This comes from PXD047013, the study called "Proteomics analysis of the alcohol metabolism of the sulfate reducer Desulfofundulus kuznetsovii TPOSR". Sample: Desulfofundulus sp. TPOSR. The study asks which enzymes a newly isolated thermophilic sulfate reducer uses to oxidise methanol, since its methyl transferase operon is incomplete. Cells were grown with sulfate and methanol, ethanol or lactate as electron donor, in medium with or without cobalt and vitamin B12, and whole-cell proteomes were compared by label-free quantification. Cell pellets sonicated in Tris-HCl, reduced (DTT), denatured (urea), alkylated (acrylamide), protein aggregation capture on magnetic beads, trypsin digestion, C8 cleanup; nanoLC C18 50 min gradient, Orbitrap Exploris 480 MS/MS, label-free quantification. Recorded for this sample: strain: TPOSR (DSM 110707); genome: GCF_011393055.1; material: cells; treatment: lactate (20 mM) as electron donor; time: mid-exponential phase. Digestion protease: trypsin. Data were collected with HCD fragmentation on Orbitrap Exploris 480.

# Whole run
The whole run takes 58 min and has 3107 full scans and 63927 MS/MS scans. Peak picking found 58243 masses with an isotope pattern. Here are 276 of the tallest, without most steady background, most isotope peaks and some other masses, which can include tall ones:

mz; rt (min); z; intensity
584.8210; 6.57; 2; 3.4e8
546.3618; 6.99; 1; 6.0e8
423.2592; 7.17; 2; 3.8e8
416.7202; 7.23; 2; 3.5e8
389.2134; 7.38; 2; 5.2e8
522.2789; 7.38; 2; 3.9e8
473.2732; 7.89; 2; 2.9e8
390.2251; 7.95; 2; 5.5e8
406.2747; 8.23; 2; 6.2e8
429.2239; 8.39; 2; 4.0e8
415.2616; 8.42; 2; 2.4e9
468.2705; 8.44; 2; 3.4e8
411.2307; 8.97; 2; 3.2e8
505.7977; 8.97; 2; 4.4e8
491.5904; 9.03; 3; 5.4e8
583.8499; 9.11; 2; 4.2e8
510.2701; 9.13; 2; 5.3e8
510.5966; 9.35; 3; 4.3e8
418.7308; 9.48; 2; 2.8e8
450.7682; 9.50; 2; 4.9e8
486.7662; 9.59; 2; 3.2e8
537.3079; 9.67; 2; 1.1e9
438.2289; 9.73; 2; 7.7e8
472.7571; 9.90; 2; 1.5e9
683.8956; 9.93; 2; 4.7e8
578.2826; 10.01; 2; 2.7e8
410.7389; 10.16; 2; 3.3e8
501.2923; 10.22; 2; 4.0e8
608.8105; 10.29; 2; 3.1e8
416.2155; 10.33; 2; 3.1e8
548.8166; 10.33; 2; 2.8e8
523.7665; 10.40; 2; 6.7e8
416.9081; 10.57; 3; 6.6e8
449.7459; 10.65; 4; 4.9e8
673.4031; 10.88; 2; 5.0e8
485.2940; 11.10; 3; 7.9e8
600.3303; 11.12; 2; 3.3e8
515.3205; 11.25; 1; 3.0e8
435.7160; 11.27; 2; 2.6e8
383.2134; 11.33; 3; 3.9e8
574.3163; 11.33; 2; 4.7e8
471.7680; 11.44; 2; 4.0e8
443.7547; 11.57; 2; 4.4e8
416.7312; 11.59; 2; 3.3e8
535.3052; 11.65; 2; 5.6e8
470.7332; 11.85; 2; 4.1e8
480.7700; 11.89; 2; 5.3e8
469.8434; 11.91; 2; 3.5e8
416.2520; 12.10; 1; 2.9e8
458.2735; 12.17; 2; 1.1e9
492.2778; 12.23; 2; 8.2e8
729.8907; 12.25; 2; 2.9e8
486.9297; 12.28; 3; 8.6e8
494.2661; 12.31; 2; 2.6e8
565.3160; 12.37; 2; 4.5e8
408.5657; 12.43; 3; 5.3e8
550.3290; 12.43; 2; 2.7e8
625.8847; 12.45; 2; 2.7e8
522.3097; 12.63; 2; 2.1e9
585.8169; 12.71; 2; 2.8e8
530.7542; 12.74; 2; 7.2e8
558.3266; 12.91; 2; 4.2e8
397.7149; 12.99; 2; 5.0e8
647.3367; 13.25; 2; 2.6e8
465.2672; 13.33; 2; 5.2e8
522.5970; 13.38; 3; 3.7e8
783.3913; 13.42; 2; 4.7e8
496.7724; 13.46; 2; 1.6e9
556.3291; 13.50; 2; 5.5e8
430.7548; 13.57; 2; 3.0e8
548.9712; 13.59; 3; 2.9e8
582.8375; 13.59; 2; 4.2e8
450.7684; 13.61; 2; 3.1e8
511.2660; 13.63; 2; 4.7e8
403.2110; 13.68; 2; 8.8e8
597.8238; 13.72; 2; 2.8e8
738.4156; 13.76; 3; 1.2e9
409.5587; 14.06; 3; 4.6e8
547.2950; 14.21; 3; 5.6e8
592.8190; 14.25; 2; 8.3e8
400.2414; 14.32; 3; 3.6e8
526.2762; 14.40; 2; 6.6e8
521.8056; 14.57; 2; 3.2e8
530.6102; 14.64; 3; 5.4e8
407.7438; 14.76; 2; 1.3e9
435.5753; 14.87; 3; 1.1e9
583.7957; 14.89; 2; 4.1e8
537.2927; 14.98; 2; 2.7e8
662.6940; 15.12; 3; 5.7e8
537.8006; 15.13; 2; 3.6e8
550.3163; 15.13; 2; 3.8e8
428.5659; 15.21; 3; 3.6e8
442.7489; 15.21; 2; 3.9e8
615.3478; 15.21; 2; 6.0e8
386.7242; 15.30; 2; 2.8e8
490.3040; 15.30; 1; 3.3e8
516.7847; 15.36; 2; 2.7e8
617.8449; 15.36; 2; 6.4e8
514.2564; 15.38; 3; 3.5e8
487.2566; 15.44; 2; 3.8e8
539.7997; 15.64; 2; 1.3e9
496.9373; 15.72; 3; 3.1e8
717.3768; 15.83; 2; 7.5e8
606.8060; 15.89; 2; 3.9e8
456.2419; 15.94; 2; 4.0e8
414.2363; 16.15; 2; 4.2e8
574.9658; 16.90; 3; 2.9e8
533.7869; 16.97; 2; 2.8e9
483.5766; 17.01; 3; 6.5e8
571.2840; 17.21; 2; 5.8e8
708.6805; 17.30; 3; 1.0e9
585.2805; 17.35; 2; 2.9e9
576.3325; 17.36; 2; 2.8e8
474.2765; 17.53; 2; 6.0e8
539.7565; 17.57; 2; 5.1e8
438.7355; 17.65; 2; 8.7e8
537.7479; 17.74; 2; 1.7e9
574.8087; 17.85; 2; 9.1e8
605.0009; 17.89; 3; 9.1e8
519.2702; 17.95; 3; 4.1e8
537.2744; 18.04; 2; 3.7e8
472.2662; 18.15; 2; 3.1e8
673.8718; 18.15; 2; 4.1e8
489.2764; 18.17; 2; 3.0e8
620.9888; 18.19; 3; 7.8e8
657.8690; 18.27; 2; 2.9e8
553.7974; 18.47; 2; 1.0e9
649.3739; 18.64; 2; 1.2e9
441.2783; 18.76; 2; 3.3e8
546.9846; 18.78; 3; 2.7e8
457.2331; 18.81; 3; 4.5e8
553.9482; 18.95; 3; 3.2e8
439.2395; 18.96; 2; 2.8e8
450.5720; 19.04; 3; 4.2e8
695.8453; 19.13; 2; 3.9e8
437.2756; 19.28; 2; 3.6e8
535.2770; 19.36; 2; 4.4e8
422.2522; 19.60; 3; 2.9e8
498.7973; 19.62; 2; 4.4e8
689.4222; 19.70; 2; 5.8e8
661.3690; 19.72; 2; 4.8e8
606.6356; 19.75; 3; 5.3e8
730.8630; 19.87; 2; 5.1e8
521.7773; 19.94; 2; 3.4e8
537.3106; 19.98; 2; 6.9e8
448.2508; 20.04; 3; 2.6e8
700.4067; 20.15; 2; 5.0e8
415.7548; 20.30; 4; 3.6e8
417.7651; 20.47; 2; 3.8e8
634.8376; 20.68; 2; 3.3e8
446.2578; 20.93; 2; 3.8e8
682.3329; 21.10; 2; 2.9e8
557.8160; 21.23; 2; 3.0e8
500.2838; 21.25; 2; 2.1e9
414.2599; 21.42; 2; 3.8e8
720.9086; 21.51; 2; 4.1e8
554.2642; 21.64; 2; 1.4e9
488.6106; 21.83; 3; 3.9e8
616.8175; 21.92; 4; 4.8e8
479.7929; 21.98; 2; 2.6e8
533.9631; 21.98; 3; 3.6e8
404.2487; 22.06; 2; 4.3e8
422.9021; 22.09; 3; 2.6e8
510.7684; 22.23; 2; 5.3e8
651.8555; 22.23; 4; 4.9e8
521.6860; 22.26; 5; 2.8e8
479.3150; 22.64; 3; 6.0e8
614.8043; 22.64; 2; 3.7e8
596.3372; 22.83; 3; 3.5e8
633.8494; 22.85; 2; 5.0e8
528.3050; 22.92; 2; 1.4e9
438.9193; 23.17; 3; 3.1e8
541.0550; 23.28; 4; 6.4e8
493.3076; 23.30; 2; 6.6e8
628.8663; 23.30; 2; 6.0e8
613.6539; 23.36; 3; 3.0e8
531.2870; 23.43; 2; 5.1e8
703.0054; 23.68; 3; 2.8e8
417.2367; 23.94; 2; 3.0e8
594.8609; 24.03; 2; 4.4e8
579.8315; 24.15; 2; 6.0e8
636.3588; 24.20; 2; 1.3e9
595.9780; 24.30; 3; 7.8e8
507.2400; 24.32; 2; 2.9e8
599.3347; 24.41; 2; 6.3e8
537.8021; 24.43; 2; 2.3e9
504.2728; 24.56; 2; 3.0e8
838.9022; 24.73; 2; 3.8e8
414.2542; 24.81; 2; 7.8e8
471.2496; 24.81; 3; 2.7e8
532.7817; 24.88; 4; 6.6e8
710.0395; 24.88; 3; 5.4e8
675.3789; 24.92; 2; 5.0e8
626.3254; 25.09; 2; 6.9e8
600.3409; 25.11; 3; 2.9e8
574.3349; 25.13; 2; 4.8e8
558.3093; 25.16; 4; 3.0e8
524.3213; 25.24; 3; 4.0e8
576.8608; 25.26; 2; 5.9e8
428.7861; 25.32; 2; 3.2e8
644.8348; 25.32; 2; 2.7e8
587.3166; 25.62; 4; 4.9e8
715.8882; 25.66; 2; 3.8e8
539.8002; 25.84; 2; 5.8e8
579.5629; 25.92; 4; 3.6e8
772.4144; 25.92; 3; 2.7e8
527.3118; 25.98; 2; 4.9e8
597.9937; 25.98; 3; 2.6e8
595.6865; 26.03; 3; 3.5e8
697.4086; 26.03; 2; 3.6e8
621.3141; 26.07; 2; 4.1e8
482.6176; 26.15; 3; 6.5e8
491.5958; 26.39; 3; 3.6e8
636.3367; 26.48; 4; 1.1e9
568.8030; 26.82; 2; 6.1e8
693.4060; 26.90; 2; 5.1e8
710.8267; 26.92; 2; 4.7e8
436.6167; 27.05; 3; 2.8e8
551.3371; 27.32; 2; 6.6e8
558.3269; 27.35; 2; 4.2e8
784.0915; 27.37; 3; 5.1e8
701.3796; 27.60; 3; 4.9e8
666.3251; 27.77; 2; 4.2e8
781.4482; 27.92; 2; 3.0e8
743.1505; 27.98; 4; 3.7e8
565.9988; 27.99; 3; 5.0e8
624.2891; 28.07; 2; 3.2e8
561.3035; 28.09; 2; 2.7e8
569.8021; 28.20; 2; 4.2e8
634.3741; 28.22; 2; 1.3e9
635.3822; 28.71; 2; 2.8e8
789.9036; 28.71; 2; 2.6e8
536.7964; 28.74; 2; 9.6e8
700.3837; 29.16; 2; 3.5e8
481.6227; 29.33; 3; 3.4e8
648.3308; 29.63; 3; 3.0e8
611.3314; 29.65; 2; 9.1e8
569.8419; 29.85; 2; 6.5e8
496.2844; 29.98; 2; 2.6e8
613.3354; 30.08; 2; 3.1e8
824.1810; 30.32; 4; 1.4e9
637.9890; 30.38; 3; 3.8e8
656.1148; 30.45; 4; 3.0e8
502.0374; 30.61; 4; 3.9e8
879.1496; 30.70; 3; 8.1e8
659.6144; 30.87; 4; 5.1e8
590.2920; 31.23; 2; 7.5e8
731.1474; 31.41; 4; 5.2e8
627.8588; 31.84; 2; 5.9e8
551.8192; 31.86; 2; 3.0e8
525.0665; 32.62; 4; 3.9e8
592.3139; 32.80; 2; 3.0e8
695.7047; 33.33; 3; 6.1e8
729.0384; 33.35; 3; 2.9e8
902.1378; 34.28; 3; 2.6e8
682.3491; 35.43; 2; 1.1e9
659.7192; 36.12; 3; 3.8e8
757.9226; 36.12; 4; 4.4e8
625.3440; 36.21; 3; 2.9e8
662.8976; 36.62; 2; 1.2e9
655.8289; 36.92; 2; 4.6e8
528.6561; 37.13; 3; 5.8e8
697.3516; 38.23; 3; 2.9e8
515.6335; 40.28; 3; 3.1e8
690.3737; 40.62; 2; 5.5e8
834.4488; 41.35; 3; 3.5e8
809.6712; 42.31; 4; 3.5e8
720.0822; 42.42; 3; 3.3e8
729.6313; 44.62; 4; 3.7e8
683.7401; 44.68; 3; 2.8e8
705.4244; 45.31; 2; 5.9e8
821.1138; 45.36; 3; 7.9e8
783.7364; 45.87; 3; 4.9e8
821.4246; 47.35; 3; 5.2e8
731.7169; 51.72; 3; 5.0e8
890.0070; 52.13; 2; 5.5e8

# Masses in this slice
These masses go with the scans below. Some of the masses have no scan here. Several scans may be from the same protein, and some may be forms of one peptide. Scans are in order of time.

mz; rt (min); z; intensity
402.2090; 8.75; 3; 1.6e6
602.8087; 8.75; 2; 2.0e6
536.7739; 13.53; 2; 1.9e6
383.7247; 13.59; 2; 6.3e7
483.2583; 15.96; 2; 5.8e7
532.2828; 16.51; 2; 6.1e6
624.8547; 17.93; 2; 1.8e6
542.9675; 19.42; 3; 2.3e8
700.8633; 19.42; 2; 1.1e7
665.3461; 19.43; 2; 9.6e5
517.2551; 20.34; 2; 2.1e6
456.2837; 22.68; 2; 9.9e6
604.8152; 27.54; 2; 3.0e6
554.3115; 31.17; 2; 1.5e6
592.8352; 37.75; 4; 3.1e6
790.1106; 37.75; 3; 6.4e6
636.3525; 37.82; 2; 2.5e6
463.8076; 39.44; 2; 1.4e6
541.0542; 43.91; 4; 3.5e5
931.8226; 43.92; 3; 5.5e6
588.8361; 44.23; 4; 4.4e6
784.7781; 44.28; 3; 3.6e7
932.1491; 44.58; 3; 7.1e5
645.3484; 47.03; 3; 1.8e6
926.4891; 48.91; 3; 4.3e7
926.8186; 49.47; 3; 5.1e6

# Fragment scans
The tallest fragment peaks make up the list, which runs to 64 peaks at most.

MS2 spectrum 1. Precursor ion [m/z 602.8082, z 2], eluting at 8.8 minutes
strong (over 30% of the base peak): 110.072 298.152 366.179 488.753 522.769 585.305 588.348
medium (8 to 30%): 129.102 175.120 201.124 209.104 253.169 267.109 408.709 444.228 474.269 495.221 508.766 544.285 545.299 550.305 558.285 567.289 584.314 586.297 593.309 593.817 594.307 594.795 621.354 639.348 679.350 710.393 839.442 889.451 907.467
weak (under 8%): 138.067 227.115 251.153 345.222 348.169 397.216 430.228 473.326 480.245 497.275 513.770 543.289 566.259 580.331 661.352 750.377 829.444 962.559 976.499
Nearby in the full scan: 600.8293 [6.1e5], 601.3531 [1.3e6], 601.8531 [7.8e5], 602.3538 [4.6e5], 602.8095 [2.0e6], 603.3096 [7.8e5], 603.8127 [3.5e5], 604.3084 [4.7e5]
Annotated peaks: 298.152: y3 +HAA, 710.393: y7, 839.442: y8 +E, 976.499: y9 +H, 488.753: y9^2, 545.299: y10^2 +L, 366.179: b3 +DLH, 495.221: b4 +E, 566.259: b5 +A, 907.467: b8 +NKV, 522.769: b9^2 +H, 558.285: b10^2 +A, 480.245: y9-17^2, 348.169: b3-18, 889.451: b8-18, 201.124: a2, 209.104: internal-HA, 251.153: internal-LH, 267.109: internal-HE, 110.072: immonium H
Peptide: DLHEANKVHAA
Confidence in the match: 0.99

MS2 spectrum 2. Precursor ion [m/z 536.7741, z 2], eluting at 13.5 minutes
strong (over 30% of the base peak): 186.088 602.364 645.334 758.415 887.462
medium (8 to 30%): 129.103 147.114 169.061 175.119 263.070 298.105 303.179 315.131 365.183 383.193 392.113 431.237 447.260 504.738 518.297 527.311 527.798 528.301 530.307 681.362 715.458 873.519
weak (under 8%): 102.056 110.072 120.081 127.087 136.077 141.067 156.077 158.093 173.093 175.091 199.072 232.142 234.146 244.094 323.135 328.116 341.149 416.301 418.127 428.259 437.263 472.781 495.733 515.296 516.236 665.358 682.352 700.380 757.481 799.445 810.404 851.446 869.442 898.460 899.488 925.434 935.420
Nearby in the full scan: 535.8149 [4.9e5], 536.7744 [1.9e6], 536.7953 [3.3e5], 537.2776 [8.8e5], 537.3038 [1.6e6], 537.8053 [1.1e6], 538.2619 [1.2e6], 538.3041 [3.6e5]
Annotated peaks: 175.119: y1 +R, 232.142: y2 +G, 303.179: y3 +A, 431.237: y4 +Q, 530.307: y5 +V, 645.334: y6 +D, 758.415: y7 +I, 887.462: y8 +E, 186.088: b2 +AN, 315.131: b3 +E, 169.061: b2-17, 298.105: b3-17, 158.093: a2, 244.094: internal-NE, 102.056: immonium E
Peptide: ANEIDVQAGR
Confidence in the match: 0.99

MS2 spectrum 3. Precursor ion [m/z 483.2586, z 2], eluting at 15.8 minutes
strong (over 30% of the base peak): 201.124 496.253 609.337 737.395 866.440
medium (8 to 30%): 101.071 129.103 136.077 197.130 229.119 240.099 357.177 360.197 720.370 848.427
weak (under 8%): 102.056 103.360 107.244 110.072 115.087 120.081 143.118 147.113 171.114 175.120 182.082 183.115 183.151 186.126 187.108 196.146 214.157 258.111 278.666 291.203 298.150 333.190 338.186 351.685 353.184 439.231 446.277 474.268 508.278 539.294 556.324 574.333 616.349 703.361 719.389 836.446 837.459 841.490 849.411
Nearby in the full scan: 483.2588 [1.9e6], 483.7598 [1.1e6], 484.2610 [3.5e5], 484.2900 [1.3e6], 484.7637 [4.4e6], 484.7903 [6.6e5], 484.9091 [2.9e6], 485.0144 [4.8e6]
Annotated peaks: 182.082: y1 +Y, 338.186: y2 +R, 439.231: y3 +T, 496.253: y4 +G, 609.337: y5 +L, 737.395: y6 +Q, 866.440: y7 +E, 229.119: b2 +VE, 357.177: b3 +Q, 719.389: y6-18, 720.370: y6-17, 360.197: y6-18^2, 848.427: y7-18, 849.411: y7-17, 201.124: a2, 143.118: internal-LG-28, 171.114: internal-LG, 240.099: internal-EQ-18, 258.111: internal-EQ, 101.071: immonium Q, 102.056: immonium E, 136.077: immonium Y
Peptide: VEQLGTRY
Confidence in the match: 0.99

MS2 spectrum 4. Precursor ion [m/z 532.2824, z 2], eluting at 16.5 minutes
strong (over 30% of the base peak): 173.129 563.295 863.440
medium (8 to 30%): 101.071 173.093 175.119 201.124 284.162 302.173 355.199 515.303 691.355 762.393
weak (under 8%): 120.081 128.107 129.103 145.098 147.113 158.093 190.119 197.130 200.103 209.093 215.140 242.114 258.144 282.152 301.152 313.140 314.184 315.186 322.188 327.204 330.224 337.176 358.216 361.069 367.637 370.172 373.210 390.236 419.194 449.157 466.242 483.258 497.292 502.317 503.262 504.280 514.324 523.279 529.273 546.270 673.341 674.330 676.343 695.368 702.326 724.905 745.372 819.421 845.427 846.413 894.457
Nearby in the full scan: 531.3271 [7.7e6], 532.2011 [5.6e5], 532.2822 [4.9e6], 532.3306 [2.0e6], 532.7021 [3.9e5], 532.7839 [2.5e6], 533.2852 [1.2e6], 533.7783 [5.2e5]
Annotated peaks: 175.119: y1 +R, 322.188: y2 +F, 466.242: y4 +GS, 563.295: y5 +P, 282.152: y5^2, 691.355: y6 +Q, 762.393: y7 +A, 863.440: y8 +T, 201.124: b2 +SI, 302.173: b3 +T, 373.210: b4 +A, 158.093: y1-17, 546.270: y5-17, 673.341: y6-18, 674.330: y6-17, 337.176: y6-18^2, 745.372: y7-17, 845.427: y8-18, 846.413: y8-17, 284.162: b3-18, 355.199: b4-18, 483.258: b5-18, 173.129: a2, 523.279: precursor-18^2, 145.098: internal-TA-28, 173.093: internal-TA, 197.130: internal-IT-18, 200.103: internal-AQ, 215.140: internal-IT, 242.114: internal-PGS, 301.152: internal-TAQ, 370.172: internal-QPGS, 101.071: immonium Q, 120.081: immonium F
Peptide: SITAQPGSFR
Confidence in the match: 0.99

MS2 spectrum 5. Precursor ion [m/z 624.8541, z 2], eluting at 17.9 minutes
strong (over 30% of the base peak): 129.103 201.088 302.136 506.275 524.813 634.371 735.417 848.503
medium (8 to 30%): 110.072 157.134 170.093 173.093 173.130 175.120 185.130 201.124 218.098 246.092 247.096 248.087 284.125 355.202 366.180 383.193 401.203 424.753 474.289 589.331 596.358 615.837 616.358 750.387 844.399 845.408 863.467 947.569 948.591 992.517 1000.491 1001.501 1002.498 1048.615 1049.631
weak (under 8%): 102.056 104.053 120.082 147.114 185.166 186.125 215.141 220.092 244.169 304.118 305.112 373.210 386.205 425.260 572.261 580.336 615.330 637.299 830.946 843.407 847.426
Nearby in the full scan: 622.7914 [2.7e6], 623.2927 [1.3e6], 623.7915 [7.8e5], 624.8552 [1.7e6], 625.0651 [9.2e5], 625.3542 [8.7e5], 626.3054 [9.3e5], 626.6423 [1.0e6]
Annotated peaks: 175.120: y1 +R, 506.275: y4 +PSF, 634.371: y5 +K, 735.417: y6 +T, 848.503: y7 +L, 424.753: y7^2, 947.569: y8 +V, 474.289: y8^2, 1048.615: y9 +T, 524.813: y9^2, 589.331: y10^2 +E, 201.088: b2 +AE, 302.136: b3 +T, 401.203: b4 +V, 615.330: b6 +LT, 616.358: y5-18, 580.336: y10-18^2, 284.125: b3-18, 383.193: b4-18, 173.093: a2, 373.210: a4, 173.130: internal-TV-28, 201.124: internal-TV, 215.141: internal-LT, 102.056: immonium E, 120.082: immonium F
Peptide: AETVLTKPSFR
Confidence in the match: 0.99

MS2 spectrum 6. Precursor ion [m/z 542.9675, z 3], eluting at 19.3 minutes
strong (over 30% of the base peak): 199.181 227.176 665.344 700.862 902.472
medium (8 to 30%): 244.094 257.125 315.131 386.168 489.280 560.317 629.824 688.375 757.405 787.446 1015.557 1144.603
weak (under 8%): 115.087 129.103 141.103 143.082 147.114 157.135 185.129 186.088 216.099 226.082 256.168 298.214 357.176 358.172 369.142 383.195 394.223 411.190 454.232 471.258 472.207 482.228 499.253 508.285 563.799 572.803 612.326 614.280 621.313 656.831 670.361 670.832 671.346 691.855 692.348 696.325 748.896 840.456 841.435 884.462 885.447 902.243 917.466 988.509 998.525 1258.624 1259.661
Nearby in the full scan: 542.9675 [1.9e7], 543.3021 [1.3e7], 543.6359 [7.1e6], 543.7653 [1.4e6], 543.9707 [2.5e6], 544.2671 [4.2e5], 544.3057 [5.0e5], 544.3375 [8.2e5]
Annotated peaks: 147.114: y1 +K, 489.280: y4 +GRE, 560.317: y5 +A, 688.375: y6 +Q, 787.446: y7 +V, 394.223: y7^2, 902.472: y8 +D, 1015.557: y9 +I, 508.285: y9^2, 1144.603: y10 +E, 572.803: y10^2, 629.824: y11^2 +N, 665.344: y12^2 +A, 700.862: y13^2 +A, 757.405: y14^2 +L, 227.176: b2 +IL, 298.214: b3 +A, 840.456: b8, 129.103: y1-18, 670.361: y6-18, 671.346: y6-17, 884.462: y8-18, 885.447: y8-17, 998.525: y9-17, 563.799: y10-18^2, 621.313: y11-17^2, 656.831: y12-17^2, 691.855: y13-18^2, 692.348: y13-17^2, 748.896: y14-17^2, 199.181: a2, 115.087: internal-AA-28, 143.082: internal-AA, 157.135: internal-LA-28, 185.129: internal-LA, 186.088: internal-AN, 216.099: internal-NE-28, 226.082: internal-NE-18, 244.094: internal-NE, 256.168: internal-LAA, 257.125: internal-AAN, 315.131: internal-ANE, 357.176: internal-NEI, 386.168: internal-AANE, 472.207: internal-NEID
Peptide: ILAANEIDVQAGREK
Confidence in the match: 0.99

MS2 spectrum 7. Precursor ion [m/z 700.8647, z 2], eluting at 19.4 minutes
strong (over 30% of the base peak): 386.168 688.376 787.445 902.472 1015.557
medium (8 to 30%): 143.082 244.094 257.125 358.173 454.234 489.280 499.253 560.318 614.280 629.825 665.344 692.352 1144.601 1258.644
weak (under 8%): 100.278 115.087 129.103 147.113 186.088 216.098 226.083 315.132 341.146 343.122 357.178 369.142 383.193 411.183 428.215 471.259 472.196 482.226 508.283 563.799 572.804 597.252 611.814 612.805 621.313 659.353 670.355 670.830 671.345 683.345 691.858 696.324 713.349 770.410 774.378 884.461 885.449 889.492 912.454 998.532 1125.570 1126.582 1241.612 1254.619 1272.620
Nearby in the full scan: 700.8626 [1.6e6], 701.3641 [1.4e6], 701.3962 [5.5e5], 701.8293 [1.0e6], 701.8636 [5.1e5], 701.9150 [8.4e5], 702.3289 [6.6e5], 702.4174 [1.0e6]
Compared with scan 6, the neutral mass is about 226.17 Da lighter. The two peak together, so the shorter may have broken off the longer in the ion source. Recurring here: scan 6's y7, y8, y9, y9^2, y10, y10^2, y11^2 and y12^2. Shifted by that mass: scan 6's b8 to 614.280 (b6 here).
Annotated peaks: 147.113: y1 +K, 489.280: y4 +GRE, 560.318: y5 +A, 688.376: y6 +Q, 787.445: y7 +V, 902.472: y8 +D, 1015.557: y9 +I, 508.283: y9^2, 1144.601: y10 +E, 572.804: y10^2, 1258.644: y11 +N, 629.825: y11^2, 665.344: y12^2 +A, 143.082: b2 +AA, 257.125: b3 +N, 386.168: b4 +E, 499.253: b5 +I, 614.280: b6 +D, 713.349: b7 +V, 912.454: b9 +QA, 1125.570: b11 +GR, 1254.619: b12 +E, 129.103: y1-18, 671.345: y6-17, 884.461: y8-18, 885.449: y8-17, 998.532: y9-17, 1126.582: y10-18, 563.799: y10-18^2, 1241.612: y11-17, 621.313: y11-17^2, 369.142: b4-17, 482.226: b5-17, 597.252: b6-17, 696.324: b7-17, 115.087: a2, 358.173: a4, 471.259: a5, 691.858: precursor-18^2, 692.352: precursor-17^2, 186.088: internal-AN, 216.098: internal-NE-28, 226.083: internal-NE-18, 244.094: internal-NE, 315.132: internal-ANE, 357.178: internal-NEI, 428.215: internal-ANEI
Peptide: AANEIDVQAGREK
Confidence in the match: 0.99

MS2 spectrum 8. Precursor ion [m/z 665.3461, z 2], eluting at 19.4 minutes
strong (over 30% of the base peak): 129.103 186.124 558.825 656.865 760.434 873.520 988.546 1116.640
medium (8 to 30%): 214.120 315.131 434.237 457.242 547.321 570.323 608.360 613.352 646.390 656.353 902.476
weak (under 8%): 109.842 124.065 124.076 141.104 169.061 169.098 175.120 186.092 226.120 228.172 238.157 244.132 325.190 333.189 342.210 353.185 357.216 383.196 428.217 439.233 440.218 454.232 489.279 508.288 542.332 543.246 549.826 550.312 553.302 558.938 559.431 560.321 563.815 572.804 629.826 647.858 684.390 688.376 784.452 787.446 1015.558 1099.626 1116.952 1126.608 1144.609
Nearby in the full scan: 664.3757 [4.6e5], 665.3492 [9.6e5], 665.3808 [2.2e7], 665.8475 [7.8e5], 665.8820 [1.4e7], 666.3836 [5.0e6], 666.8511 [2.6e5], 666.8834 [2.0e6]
Compared with scan 7, the neutral mass is about 71.04 Da lighter. Recurring here: scan 7's y6, y7, y8, y9, y9^2, y10, y10^2 and y11^2. Moved by the same mass: scan 7's b3 to 186.092 (b2 here), b4 to 315.131 (b3 here), b5 to 428.217 (b4 here), b6 to 543.246 (b5 here).
Annotated peaks: 489.279: y4, 560.321: y5 +A, 688.376: y6 +Q, 787.446: y7 +V, 902.476: y8 +D, 1015.558: y9 +I, 508.288: y9^2, 1144.609: y10 +E, 572.804: y10^2, 629.826: y11^2 +N, 186.092: b2 +AN, 315.131: b3 +E, 428.217: b4 +I, 543.246: b5 +D, 129.103: y1-18, 169.061: b2-17
Peptide: ANEIDVQAGREK
Confidence in the match: 0.90

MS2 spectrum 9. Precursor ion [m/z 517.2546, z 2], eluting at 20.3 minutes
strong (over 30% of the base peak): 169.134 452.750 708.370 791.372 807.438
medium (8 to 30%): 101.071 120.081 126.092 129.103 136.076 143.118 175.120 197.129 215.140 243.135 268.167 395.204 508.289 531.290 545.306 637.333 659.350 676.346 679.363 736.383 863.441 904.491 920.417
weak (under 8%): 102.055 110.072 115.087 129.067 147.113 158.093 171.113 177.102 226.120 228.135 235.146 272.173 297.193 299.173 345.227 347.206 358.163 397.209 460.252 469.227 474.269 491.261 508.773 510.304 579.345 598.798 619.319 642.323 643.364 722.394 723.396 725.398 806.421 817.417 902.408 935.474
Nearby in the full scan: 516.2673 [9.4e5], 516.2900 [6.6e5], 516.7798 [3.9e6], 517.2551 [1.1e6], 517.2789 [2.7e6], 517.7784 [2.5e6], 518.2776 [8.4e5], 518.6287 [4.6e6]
Annotated peaks: 175.120: y1 +R, 345.227: y3 +GL, 474.269: y4 +E, 545.306: y5 +A, 676.346: y6 +M, 791.372: y7 +D, 920.417: y8 +E, 243.135: b2 +IE, 358.163: b3 +D, 158.093: y1-17, 902.408: y8-18, 215.140: a2, 102.055: immonium E
Peptide: IEDMAEGLR
Confidence in the match: 0.99

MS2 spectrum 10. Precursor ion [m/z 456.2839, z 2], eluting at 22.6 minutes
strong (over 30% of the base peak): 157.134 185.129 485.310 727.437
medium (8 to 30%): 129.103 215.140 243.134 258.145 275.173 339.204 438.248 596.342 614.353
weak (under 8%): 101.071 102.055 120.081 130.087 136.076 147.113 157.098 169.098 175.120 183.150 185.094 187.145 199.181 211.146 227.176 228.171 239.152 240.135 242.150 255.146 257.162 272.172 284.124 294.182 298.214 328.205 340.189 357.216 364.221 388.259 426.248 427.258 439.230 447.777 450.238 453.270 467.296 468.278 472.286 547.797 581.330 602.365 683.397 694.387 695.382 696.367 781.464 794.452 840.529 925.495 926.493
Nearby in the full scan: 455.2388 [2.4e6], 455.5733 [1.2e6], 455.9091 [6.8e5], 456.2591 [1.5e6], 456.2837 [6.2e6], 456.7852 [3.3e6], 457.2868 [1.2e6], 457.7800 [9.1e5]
Annotated peaks: 147.113: y1 +K, 275.173: y2 +Q, 388.259: y3 +L, 485.310: y4 +P, 614.353: y5 +E, 727.437: y6 +L, 364.221: y6^2, 840.529: y7 +L, 185.129: b2 +AL, 298.214: b3 +L, 427.258: b4 +E, 129.103: y1-18, 130.087: y1-17, 257.162: y2-18, 258.145: y2-17, 467.296: y4-18, 596.342: y5-18, 157.134: a2, 183.150: internal-PL-28, 199.181: internal-LL-28, 211.146: internal-PL, 215.140: internal-LE-28, 227.176: internal-LL, 242.150: internal-LQ, 243.134: internal-LE, 339.204: internal-PLQ, 340.189: internal-LEP, 453.270: internal-LLEP, 101.071: immonium Q, 102.055: immonium E
Peptide: ALLEPLQK
Confidence in the match: 0.99

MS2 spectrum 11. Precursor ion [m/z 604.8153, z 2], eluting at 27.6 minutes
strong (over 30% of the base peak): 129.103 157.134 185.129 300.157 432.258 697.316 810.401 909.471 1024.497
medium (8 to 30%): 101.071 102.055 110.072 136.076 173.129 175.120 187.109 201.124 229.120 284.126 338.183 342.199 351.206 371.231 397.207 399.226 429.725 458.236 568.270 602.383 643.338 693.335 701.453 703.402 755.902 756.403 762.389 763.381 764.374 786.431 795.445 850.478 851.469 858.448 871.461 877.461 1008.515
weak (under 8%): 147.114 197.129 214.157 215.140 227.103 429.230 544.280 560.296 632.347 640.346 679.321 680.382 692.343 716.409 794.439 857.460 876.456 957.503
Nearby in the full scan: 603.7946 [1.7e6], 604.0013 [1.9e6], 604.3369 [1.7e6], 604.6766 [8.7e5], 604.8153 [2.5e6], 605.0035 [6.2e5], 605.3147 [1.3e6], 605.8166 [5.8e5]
Annotated peaks: 175.120: y1 +R, 338.183: y2 +Y, 568.270: y4 +TE, 697.316: y5 +E, 810.401: y6 +L, 909.471: y7 +V, 1024.497: y8 +D, 185.129: b2 +AL, 300.157: b3 +D, 399.226: b4 +V, 157.134: a2, 371.231: a4, 201.124: internal-LD-28, 229.120: internal-LD, 102.055: immonium E, 136.076: immonium Y
Peptide: ALDVLETEYR
Confidence in the match: 0.99

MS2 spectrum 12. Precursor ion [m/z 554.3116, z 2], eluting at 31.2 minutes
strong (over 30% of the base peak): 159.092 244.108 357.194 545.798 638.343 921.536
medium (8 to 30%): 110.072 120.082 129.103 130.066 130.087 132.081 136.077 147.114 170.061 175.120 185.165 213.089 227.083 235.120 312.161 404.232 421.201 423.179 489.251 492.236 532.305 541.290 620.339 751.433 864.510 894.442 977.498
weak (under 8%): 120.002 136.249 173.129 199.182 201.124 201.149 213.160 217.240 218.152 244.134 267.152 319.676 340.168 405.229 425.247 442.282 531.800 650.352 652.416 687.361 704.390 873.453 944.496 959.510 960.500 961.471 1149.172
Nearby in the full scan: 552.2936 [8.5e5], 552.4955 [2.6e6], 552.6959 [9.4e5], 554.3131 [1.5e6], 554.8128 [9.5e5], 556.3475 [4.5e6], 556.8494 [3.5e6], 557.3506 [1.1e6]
Annotated peaks: 147.114: y1 +K, 218.152: y2 +A, 404.232: y3 +W, 541.290: y4 +H, 638.343: y5 +P, 319.676: y5^2, 751.433: y6 +I, 864.510: y7 +L, 921.536: y8 +G, 244.108: b2 +WG, 357.194: b3 +L, 704.390: b6 +IPH, 129.103: y1-18, 130.087: y1-17, 201.124: y2-17, 545.798: precursor-17^2, 235.120: internal-PH, 421.201: internal-PHW, 492.236: internal-PHWA, 110.072: immonium H, 159.092: immonium W
Peptide: WGLIPHWAK
Confidence in the match: 0.99

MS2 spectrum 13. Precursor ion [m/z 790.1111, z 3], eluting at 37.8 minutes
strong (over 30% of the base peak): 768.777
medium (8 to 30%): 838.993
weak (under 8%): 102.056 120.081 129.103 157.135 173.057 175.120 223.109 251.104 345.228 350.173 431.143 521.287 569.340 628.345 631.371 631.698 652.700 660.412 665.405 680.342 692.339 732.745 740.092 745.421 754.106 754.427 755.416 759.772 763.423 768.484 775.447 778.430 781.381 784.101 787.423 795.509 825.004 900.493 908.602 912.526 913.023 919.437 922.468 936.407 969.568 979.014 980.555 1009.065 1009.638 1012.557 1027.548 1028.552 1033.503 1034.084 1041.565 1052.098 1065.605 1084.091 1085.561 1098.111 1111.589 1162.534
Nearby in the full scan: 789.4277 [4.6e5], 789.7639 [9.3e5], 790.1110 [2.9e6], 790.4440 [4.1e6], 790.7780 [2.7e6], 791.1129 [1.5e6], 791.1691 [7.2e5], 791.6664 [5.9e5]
Annotated peaks: 175.120: y1 +R, 345.228: y3 +GL, 692.339: y6 +M[+15.9949]AE, 936.407: y8 +ED, 680.342: y12^2, 787.423: y14^2 +LT, 900.493: y16^2 +LL, 569.340: b5, 795.509: b7 +LL, 908.602: b8 +L, 1009.638: b9 +T, 660.412: b12^2 +PGR, 838.993: b15^2 +IED, 912.526: b16^2 +M[+15.9949], 1012.557: b18^2 +AE, 628.345: y6-64, 1027.548: y18-17^2, 1084.091: y19-17^2, 665.405: b6-17, 157.135: a2, 768.777: precursor-64^3, 784.101: precursor-18^3, 102.056: immonium E, 913.023: b16^2 iso1
Peptide: ALIDRLLLTPGRIEDM[+15.9949]AEGLR
Confidence in the match: 0.90

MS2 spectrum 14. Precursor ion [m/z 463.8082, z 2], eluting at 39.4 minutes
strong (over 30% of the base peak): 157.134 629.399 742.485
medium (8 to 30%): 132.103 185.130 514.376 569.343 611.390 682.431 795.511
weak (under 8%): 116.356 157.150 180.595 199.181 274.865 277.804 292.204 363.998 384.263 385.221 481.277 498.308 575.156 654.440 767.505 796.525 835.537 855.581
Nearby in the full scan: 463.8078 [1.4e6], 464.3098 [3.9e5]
Annotated peaks: 132.103: y1 +L, 514.376: y4 +RLL, 629.399: y5 +D, 742.485: y6 +I, 855.581: y7 +L, 185.130: b2 +AL, 569.343: b5 +IDR, 682.431: b6 +L, 795.511: b7 +L, 611.390: y5-18, 157.134: a2, 385.221: internal-IDR, 498.308: internal-LIDR
Peptide: ALIDRLLL
Confidence in the match: 0.99

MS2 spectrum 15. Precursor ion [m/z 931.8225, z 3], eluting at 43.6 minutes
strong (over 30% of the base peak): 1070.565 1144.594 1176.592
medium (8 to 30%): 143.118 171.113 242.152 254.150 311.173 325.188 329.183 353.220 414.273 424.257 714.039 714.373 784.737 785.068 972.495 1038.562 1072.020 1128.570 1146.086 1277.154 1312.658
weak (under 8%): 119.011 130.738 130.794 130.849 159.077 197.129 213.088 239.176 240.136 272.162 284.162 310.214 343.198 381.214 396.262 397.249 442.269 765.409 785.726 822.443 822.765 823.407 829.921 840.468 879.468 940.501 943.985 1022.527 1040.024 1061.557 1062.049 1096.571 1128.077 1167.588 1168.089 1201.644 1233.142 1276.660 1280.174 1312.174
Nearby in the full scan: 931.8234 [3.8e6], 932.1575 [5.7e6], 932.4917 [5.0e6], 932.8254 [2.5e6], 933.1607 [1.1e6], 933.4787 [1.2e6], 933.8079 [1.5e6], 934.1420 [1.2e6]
Annotated peaks: 840.468: y8, 765.409: y13^2, 829.921: y14^2 +E, 879.468: y15^2 +V, 943.985: y16^2 +E, 972.495: y17^2 +G, 1070.565: y19^2 +PV, 1128.077: y20^2 +D, 1176.592: y21^2 +P, 1233.142: y22^2 +L, 1276.660: y23^2 +S, 1312.174: y24^2 +A, 171.113: b2 +AV, 242.152: b3 +A, 329.183: b4 +S, 442.269: b5 +L, 1168.089: b22^2, 940.501: y17-64^2, 1038.562: y19-64^2, 1061.557: y19-18^2, 1062.049: y19-17^2, 1144.594: y21-64^2, 1167.588: y21-18^2, 1280.174: y24-64^2, 311.173: b4-18, 424.257: b5-18, 143.118: a2, 414.273: a5, 159.077: internal-AS, 197.129: internal-PV, 213.088: internal-PD, 254.150: internal-PVG, 272.162: internal-ASL, 1128.570: y20^2 iso1, 1277.154: y23^2 iso1
Peptide: AVASLPDPVGEVESM[+15.9949]WLRPNGLQVGR
Confidence in the match: 0.99

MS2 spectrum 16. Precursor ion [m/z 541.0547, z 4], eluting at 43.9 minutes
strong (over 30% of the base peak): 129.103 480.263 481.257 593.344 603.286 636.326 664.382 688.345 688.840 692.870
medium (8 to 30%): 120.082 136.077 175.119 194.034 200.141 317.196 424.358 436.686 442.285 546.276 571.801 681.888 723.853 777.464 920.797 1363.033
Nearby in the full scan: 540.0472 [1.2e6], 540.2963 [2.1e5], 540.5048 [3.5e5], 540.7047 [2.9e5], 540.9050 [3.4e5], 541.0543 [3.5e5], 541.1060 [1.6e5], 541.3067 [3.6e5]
Annotated peaks: 175.119: y1 +R, 317.196: y3 +AA, 480.263: y4 +Y, 593.344: y5 +L, 664.382: y6 +A, 777.464: y7 +L, 571.801: b10^2, 636.326: b11^2 +E, 692.870: b12^2 +L, 136.077: immonium Y
Peptide: VKEAVREMAQELLALYAAR
Confidence in the match: 0.90

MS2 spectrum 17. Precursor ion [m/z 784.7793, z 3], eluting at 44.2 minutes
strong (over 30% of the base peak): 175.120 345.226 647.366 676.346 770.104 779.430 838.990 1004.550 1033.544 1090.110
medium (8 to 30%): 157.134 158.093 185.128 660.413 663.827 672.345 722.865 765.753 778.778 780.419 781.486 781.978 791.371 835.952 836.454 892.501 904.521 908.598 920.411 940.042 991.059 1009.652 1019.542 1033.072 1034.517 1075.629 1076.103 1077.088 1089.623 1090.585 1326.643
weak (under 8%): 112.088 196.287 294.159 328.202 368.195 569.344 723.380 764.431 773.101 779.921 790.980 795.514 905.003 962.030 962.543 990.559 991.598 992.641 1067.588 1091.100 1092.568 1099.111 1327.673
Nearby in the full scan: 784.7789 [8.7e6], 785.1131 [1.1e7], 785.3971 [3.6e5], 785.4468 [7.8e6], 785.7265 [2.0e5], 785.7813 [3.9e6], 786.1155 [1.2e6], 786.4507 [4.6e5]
Relative to scan 13, the neutral mass is about 16.00 Da lighter. Shared peaks include that scan's b5, b7, b8, b9, b12^2, b15^2, y1 and y3. Moved by the same mass, divided by the ion's charge: that scan's b16^2 to 904.521, b18^2 to 1004.550, y6 to 676.346, y8 to 920.411, y12^2 to 672.345.
Annotated peaks: 175.120: y1 +R, 345.226: y3 +GL, 676.346: y6 +MAE, 791.371: y7 +D, 920.411: y8 +E, 672.345: y12^2, 722.865: y13^2 +T, 835.952: y15^2 +LL, 892.501: y16^2 +L, 185.128: b2 +AL, 569.344: b5 +IDR, 795.514: b7 +LL, 908.598: b8 +L, 1009.652: b9 +T, 660.413: b12^2 +PGR, 781.486: b14^2 +IE, 838.990: b15^2 +D, 904.521: b16^2 +M, 940.042: b17^2 +A, 1004.550: b18^2 +E, 1033.072: b19^2 +G, 1089.623: b20^2 +L, 158.093: y1-17, 328.202: y3-17, 1326.643: y12-17, 663.827: y12-17^2, 962.030: y17-17^2, 1019.542: y18-17^2, 1076.103: y19-17^2, 157.134: a2, 778.778: precursor-18^3, 112.088: immonium R-17, 836.454: y15^2 iso1
Peptide: ALIDRLLLTPGRIEDMAEGLR
Confidence in the match: 0.99

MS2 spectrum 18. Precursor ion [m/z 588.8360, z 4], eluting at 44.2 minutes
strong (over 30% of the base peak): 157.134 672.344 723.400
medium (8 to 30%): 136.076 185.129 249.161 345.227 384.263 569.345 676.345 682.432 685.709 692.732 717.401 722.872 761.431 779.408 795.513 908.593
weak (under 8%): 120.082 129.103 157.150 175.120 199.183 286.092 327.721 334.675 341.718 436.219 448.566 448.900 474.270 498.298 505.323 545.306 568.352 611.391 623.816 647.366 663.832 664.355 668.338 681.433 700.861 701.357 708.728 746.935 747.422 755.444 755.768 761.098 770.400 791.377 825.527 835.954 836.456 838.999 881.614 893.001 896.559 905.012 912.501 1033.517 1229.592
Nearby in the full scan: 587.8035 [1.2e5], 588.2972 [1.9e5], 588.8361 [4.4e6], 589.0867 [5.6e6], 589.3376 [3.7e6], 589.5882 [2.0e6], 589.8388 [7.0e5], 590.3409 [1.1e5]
Same neutral mass as scan 17, at another charge and at about the same time. Shared peaks include scan 17's b15^2, y1, y3, y6, y7, y12^2, y13^2 and y15^2.
Annotated peaks: 175.120: y1 +R, 345.227: y3 +GL, 474.270: y4 +E, 545.306: y5 +A, 676.345: y6 +M, 791.377: y7 +D, 1033.517: y9 +IE, 623.816: y11^2 +GR, 672.344: y12^2 +P, 448.566: y12^3, 722.872: y13^2 +T, 779.408: y14^2 +L, 835.954: y15^2 +L, 647.366: y17^3 +RL, 685.709: y18^3 +D, 723.400: y19^3 +I, 761.098: y20^3 +L, 185.129: b2 +AL, 569.345: b5 +IDR, 682.432: b6 +L, 341.718: b6^2, 795.513: b7 +L, 908.593: b8 +L, 505.323: b9^2 +T, 838.999: b15^2, 1229.592: y11-17, 663.832: y12-17^2, 770.400: y14-18^2, 157.134: a2, 668.338: internal-PGRIED, 448.900: y12^3 iso1, 836.456: y15^2 iso1
Peptide: ALIDRLLLTPGRIEDMAEGLR
Confidence in the match: 0.99

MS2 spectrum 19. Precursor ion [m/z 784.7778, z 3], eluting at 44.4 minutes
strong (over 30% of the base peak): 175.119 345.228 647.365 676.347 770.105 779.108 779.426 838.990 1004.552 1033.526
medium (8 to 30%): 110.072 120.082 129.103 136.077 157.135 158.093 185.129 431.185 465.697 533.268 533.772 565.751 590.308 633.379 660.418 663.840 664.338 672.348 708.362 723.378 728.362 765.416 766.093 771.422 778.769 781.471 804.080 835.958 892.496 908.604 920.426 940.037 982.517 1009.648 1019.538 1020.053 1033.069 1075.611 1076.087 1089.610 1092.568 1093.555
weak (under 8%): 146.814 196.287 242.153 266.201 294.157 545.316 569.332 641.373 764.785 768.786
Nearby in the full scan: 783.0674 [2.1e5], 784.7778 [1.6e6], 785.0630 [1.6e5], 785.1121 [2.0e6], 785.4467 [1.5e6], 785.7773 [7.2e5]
Same neutral mass as scan 18, at another charge and at about the same time. The peaks in common include scan 18's y1, y3, y5, y6, y9, y12^2, y14^2 and y15^2.
Annotated peaks: 175.119: y1 +R, 345.228: y3 +GL, 545.316: y5 +AE, 676.347: y6 +M, 920.426: y8 +ED, 1033.526: y9 +I, 672.348: y12^2 +PGR, 779.426: y14^2 +LT, 835.958: y15^2 +L, 892.496: y16^2 +L, 185.129: b2 +AL, 569.332: b5 +IDR, 908.604: b8 +LLL, 1009.648: b9 +T, 660.418: b12^2 +PGR, 781.471: b14^2 +IE, 838.990: b15^2 +D, 940.037: b17^2 +MA, 1004.552: b18^2 +E, 1033.069: b19^2 +G, 1089.610: b20^2 +L, 158.093: y1-17, 663.840: y12-17^2, 1019.538: y18-17^2, 1075.611: y19-18^2, 1076.087: y19-17^2, 157.135: a2, 778.769: precursor-18^3, 779.108: precursor-17^3, 664.338: y12-17^2 iso1
Peptide: ALIDRLLLTPGRIEDMAEGLR
Confidence in the match: 0.99

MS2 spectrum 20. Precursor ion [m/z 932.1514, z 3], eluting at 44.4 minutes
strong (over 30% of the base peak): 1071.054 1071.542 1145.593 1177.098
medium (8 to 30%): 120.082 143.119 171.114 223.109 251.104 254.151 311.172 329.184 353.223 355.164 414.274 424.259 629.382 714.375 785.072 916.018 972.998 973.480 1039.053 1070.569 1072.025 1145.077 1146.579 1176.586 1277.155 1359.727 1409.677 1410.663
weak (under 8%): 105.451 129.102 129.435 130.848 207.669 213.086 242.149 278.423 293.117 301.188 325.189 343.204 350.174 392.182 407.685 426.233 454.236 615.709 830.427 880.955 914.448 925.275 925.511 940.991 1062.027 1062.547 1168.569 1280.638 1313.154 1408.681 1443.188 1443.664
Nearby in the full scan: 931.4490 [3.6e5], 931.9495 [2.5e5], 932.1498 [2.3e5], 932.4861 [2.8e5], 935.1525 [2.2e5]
Annotated peaks: 629.382: y6, 830.427: y14^2, 972.998: y17^2 +GEV, 1071.054: y19^2 +PV, 1177.098: y21^2 +PD, 1277.155: y23^2 +SL, 171.114: b2 +AV, 242.149: b3 +A, 329.184: b4 +S, 940.991: y17-64^2, 1039.053: y19-64^2, 1062.547: y19-17^2, 1168.569: y21-17^2, 311.172: b4-18, 424.259: b5-18, 143.119: a2, 301.188: a4, 254.151: internal-PVG
Peptide: AVASLPDPVGEVESM[+15.9949]WLRPN[+0.9840]GLQVGR
Confidence in the match: 0.50
Other contenders: AVASLPDPVGEVESMW[+15.9949]LRPN[+0.9840]GLQVGR (0.30); something else (0.20)

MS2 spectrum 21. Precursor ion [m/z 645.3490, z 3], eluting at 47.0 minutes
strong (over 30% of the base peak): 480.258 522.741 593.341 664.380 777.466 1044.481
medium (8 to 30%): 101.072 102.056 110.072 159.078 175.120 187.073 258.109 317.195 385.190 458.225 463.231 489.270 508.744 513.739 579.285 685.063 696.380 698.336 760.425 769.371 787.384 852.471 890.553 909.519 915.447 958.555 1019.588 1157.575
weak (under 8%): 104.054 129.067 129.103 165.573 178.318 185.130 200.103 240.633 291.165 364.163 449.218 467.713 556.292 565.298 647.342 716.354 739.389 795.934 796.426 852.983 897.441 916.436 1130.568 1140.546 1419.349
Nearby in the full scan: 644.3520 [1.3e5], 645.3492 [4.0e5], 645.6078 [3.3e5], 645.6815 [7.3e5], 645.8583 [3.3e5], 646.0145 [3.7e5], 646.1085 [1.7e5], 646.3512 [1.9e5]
Compared with scan 16, this peptide measures about 227.16 Da lighter. Shared peaks include scan 16's y1, y3, y4, y5, y6 and y7. Moved by the same mass, divided by the ion's charge: scan 16's b10^2 to 458.225 (b8^2 here), b11^2 to 522.741 (b9^2 here), b12^2 to 579.285 (b10^2 here).
Annotated peaks: 175.120: y1 +R, 317.195: y3 +AA, 480.258: y4 +Y, 240.633: y4^2, 593.341: y5 +L, 664.380: y6 +A, 777.466: y7 +L, 890.553: y8 +L, 1019.588: y9 +E, 716.354: b6, 787.384: b7 +A, 915.447: b8 +Q, 458.225: b8^2, 1044.481: b9 +E, 522.741: b9^2, 1157.575: b10 +L, 579.285: b10^2, 463.231: y4-17, 698.336: b6-18, 769.371: b7-18, 385.190: b7-18^2, 897.441: b8-18, 449.218: b8-18^2, 513.739: b9-18^2, 1140.546: b10-17, 102.056: a1, 185.130: internal-LA, 200.103: internal-AQ, 258.109: internal-QE, 101.072: immonium Q, 104.054: immonium M
Peptide: EAVREMAQELLALYAAR
Confidence in the match: 0.99

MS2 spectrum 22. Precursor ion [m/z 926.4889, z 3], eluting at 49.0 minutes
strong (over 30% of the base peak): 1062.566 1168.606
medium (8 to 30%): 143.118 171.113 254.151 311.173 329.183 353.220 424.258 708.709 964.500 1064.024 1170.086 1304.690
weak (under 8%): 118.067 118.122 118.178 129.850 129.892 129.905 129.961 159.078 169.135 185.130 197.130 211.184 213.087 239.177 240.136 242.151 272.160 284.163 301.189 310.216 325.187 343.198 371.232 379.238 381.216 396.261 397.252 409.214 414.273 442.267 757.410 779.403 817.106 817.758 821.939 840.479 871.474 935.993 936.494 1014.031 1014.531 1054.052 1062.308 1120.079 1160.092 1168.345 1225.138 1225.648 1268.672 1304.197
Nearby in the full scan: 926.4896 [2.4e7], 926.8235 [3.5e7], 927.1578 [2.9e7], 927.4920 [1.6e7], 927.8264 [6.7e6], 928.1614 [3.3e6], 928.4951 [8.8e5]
Compared with scan 15, this peptide measures about 16.00 Da lighter. Shared peaks include scan 15's b2, b3, b4, b5 and y8. Shifted by that mass, divided by the ion's charge: that scan's b22^2 to 1160.092, y13^2 to 757.410, y14^2 to 821.939, y15^2 to 871.474, y16^2 to 935.993.
Annotated peaks: 840.479: y8, 757.410: y13^2, 821.939: y14^2 +E, 871.474: y15^2 +V, 935.993: y16^2 +E, 964.500: y17^2 +G, 1014.031: y18^2 +V, 1062.566: y19^2 +P, 1120.079: y20^2 +D, 1168.606: y21^2 +P, 1225.138: y22^2 +L, 1268.672: y23^2 +S, 1304.197: y24^2 +A, 171.113: b2 +AV, 242.151: b3 +A, 329.183: b4 +S, 442.267: b5 +L, 1160.092: b22^2, 1054.052: y19-17^2, 311.173: b4-18, 424.258: b5-18, 143.118: a2, 301.189: a4, 414.273: a5, 159.078: internal-AS, 169.135: internal-PV-28, 197.130: internal-PV, 213.087: internal-PD, 254.151: internal-PVG, 272.160: internal-ASL, 371.232: internal-VASL, 409.214: internal-PDPV, 936.494: y16^2 iso1, 1014.531: y18^2 iso1, 1225.648: y22^2 iso1, 1304.690: y24^2 iso1
Peptide: AVASLPDPVGEVESMWLRPNGLQVGR
Confidence in the match: 0.99

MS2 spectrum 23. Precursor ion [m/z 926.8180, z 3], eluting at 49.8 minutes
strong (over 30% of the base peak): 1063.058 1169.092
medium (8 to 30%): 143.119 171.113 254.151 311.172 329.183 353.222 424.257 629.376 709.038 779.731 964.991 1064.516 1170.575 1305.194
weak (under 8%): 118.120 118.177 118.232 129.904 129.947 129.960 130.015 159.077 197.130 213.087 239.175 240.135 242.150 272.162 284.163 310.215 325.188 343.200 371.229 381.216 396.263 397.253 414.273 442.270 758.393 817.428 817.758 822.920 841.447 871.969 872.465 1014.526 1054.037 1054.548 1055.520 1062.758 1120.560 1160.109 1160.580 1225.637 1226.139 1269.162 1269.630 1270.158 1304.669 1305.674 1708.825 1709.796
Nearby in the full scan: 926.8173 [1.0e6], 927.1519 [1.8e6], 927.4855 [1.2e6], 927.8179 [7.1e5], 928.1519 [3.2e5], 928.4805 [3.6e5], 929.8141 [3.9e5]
Relative to scan 22, the neutral mass is about 0.99 Da heavier. Recurring here: that scan's b2, b3, b4 and b5. Moved by the same mass, divided by the ion's charge: that scan's b22^2 to 1160.580, y8 to 841.447, y15^2 to 871.969, y17^2 to 964.991, y18^2 to 1014.526.
Annotated peaks: 629.376: y6, 841.447: y8 +PN[+0.9840], 871.969: y15^2, 964.991: y17^2 +GE, 1014.526: y18^2 +V, 1063.058: y19^2 +P, 1120.560: y20^2 +D, 1169.092: y21^2 +P, 1225.637: y22^2 +L, 1269.162: y23^2 +S, 1304.669: y24^2 +A, 171.113: b2 +AV, 242.150: b3 +A, 329.183: b4 +S, 442.270: b5 +L, 1160.580: b22^2, 1054.037: y19-18^2, 1054.548: y19-17^2, 311.172: b4-18, 424.257: b5-18, 143.119: a2, 414.273: a5, 159.077: internal-AS, 197.130: internal-PV, 213.087: internal-PD, 254.151: internal-PVG, 272.162: internal-ASL, 371.229: internal-VASL, 872.465: y15^2 iso1, 1226.139: y22^2 iso1
Peptide: AVASLPDPVGEVESMWLRPN[+0.9840]GLQVGR
Confidence in the match: 0.90

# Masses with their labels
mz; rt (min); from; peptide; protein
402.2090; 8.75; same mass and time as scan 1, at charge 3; DLHEANKVHAA; mfd
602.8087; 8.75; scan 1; DLHEANKVHAA; mfd
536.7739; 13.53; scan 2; ANEIDVQAGR; proA
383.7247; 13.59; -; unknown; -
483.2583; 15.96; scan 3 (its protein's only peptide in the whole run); VEQLGTRY; Flagellar motor switch protein FliN/FliY (A0A1M6FUP9) (rests on one peptide)
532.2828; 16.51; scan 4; SITAQPGSFR; mfd
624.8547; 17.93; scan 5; AETVLTKPSFR; Abasic site processing protein (A0A1M6ET10)
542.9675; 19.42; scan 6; ILAANEIDVQAGREK; proA
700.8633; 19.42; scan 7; AANEIDVQAGREK; proA
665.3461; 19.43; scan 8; ANEIDVQAGREK; proA
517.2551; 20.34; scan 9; IEDMAEGLR; proA
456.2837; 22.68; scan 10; ALLEPLQK; mfd
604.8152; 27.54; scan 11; ALDVLETEYR; mfd
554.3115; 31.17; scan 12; WGLIPHWAK; Abasic site processing protein (A0A1M6ET10)
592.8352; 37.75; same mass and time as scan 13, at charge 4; ALIDRLLLTPGRIEDM[+15.9949]AEGLR; proA
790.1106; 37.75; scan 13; ALIDRLLLTPGRIEDM[+15.9949]AEGLR; proA
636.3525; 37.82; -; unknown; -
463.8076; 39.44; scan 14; ALIDRLLL; proA
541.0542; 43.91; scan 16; VKEAVREMAQELLALYAAR; mfd
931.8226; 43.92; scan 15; AVASLPDPVGEVESM[+15.9949]WLRPNGLQVGR; proA
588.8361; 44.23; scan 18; ALIDRLLLTPGRIEDMAEGLR; proA
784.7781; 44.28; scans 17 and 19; ALIDRLLLTPGRIEDMAEGLR; proA
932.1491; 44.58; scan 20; AVASLPDPVGEVESM[+15.9949]WLRPN[+0.9840]GLQVGR (only a guess); proA, if the peptide is right
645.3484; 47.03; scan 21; EAVREMAQELLALYAAR; mfd
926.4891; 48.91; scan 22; AVASLPDPVGEVESMWLRPNGLQVGR; proA
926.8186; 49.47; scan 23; AVASLPDPVGEVESMWLRPN[+0.9840]GLQVGR; proA

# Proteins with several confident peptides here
- Scans 1, 4, 10, 11, 16 and 21: 6 peptides of Transcription-repair-coupling factor (mfd, A0A1M6CV86, Desulfofundulus thermosubterraneus). These scans cover residues 3-10, 239-248, 585-603, 1100-1109 and 1169-1179 of its 1179 residues.
- Scans 2, 6, 7, 8, 9, 13, 14, 15, 17, 18, 19, 22 and 23: 8 peptides of Gamma-glutamyl phosphate reductase (proA, A0A1M6FHS5, Desulfofundulus thermosubterraneus). These scans cover residues 49-63 and 68-114 of its 420 residues. Scan 20 may belong here too.
- Scans 5 and 12: 2 peptides of Abasic site processing protein (SAMN02745219_01266, A0A1M6ET10, Desulfofundulus thermosubterraneus). These scans cover residues 3-11 and 24-34 of its 169 residues.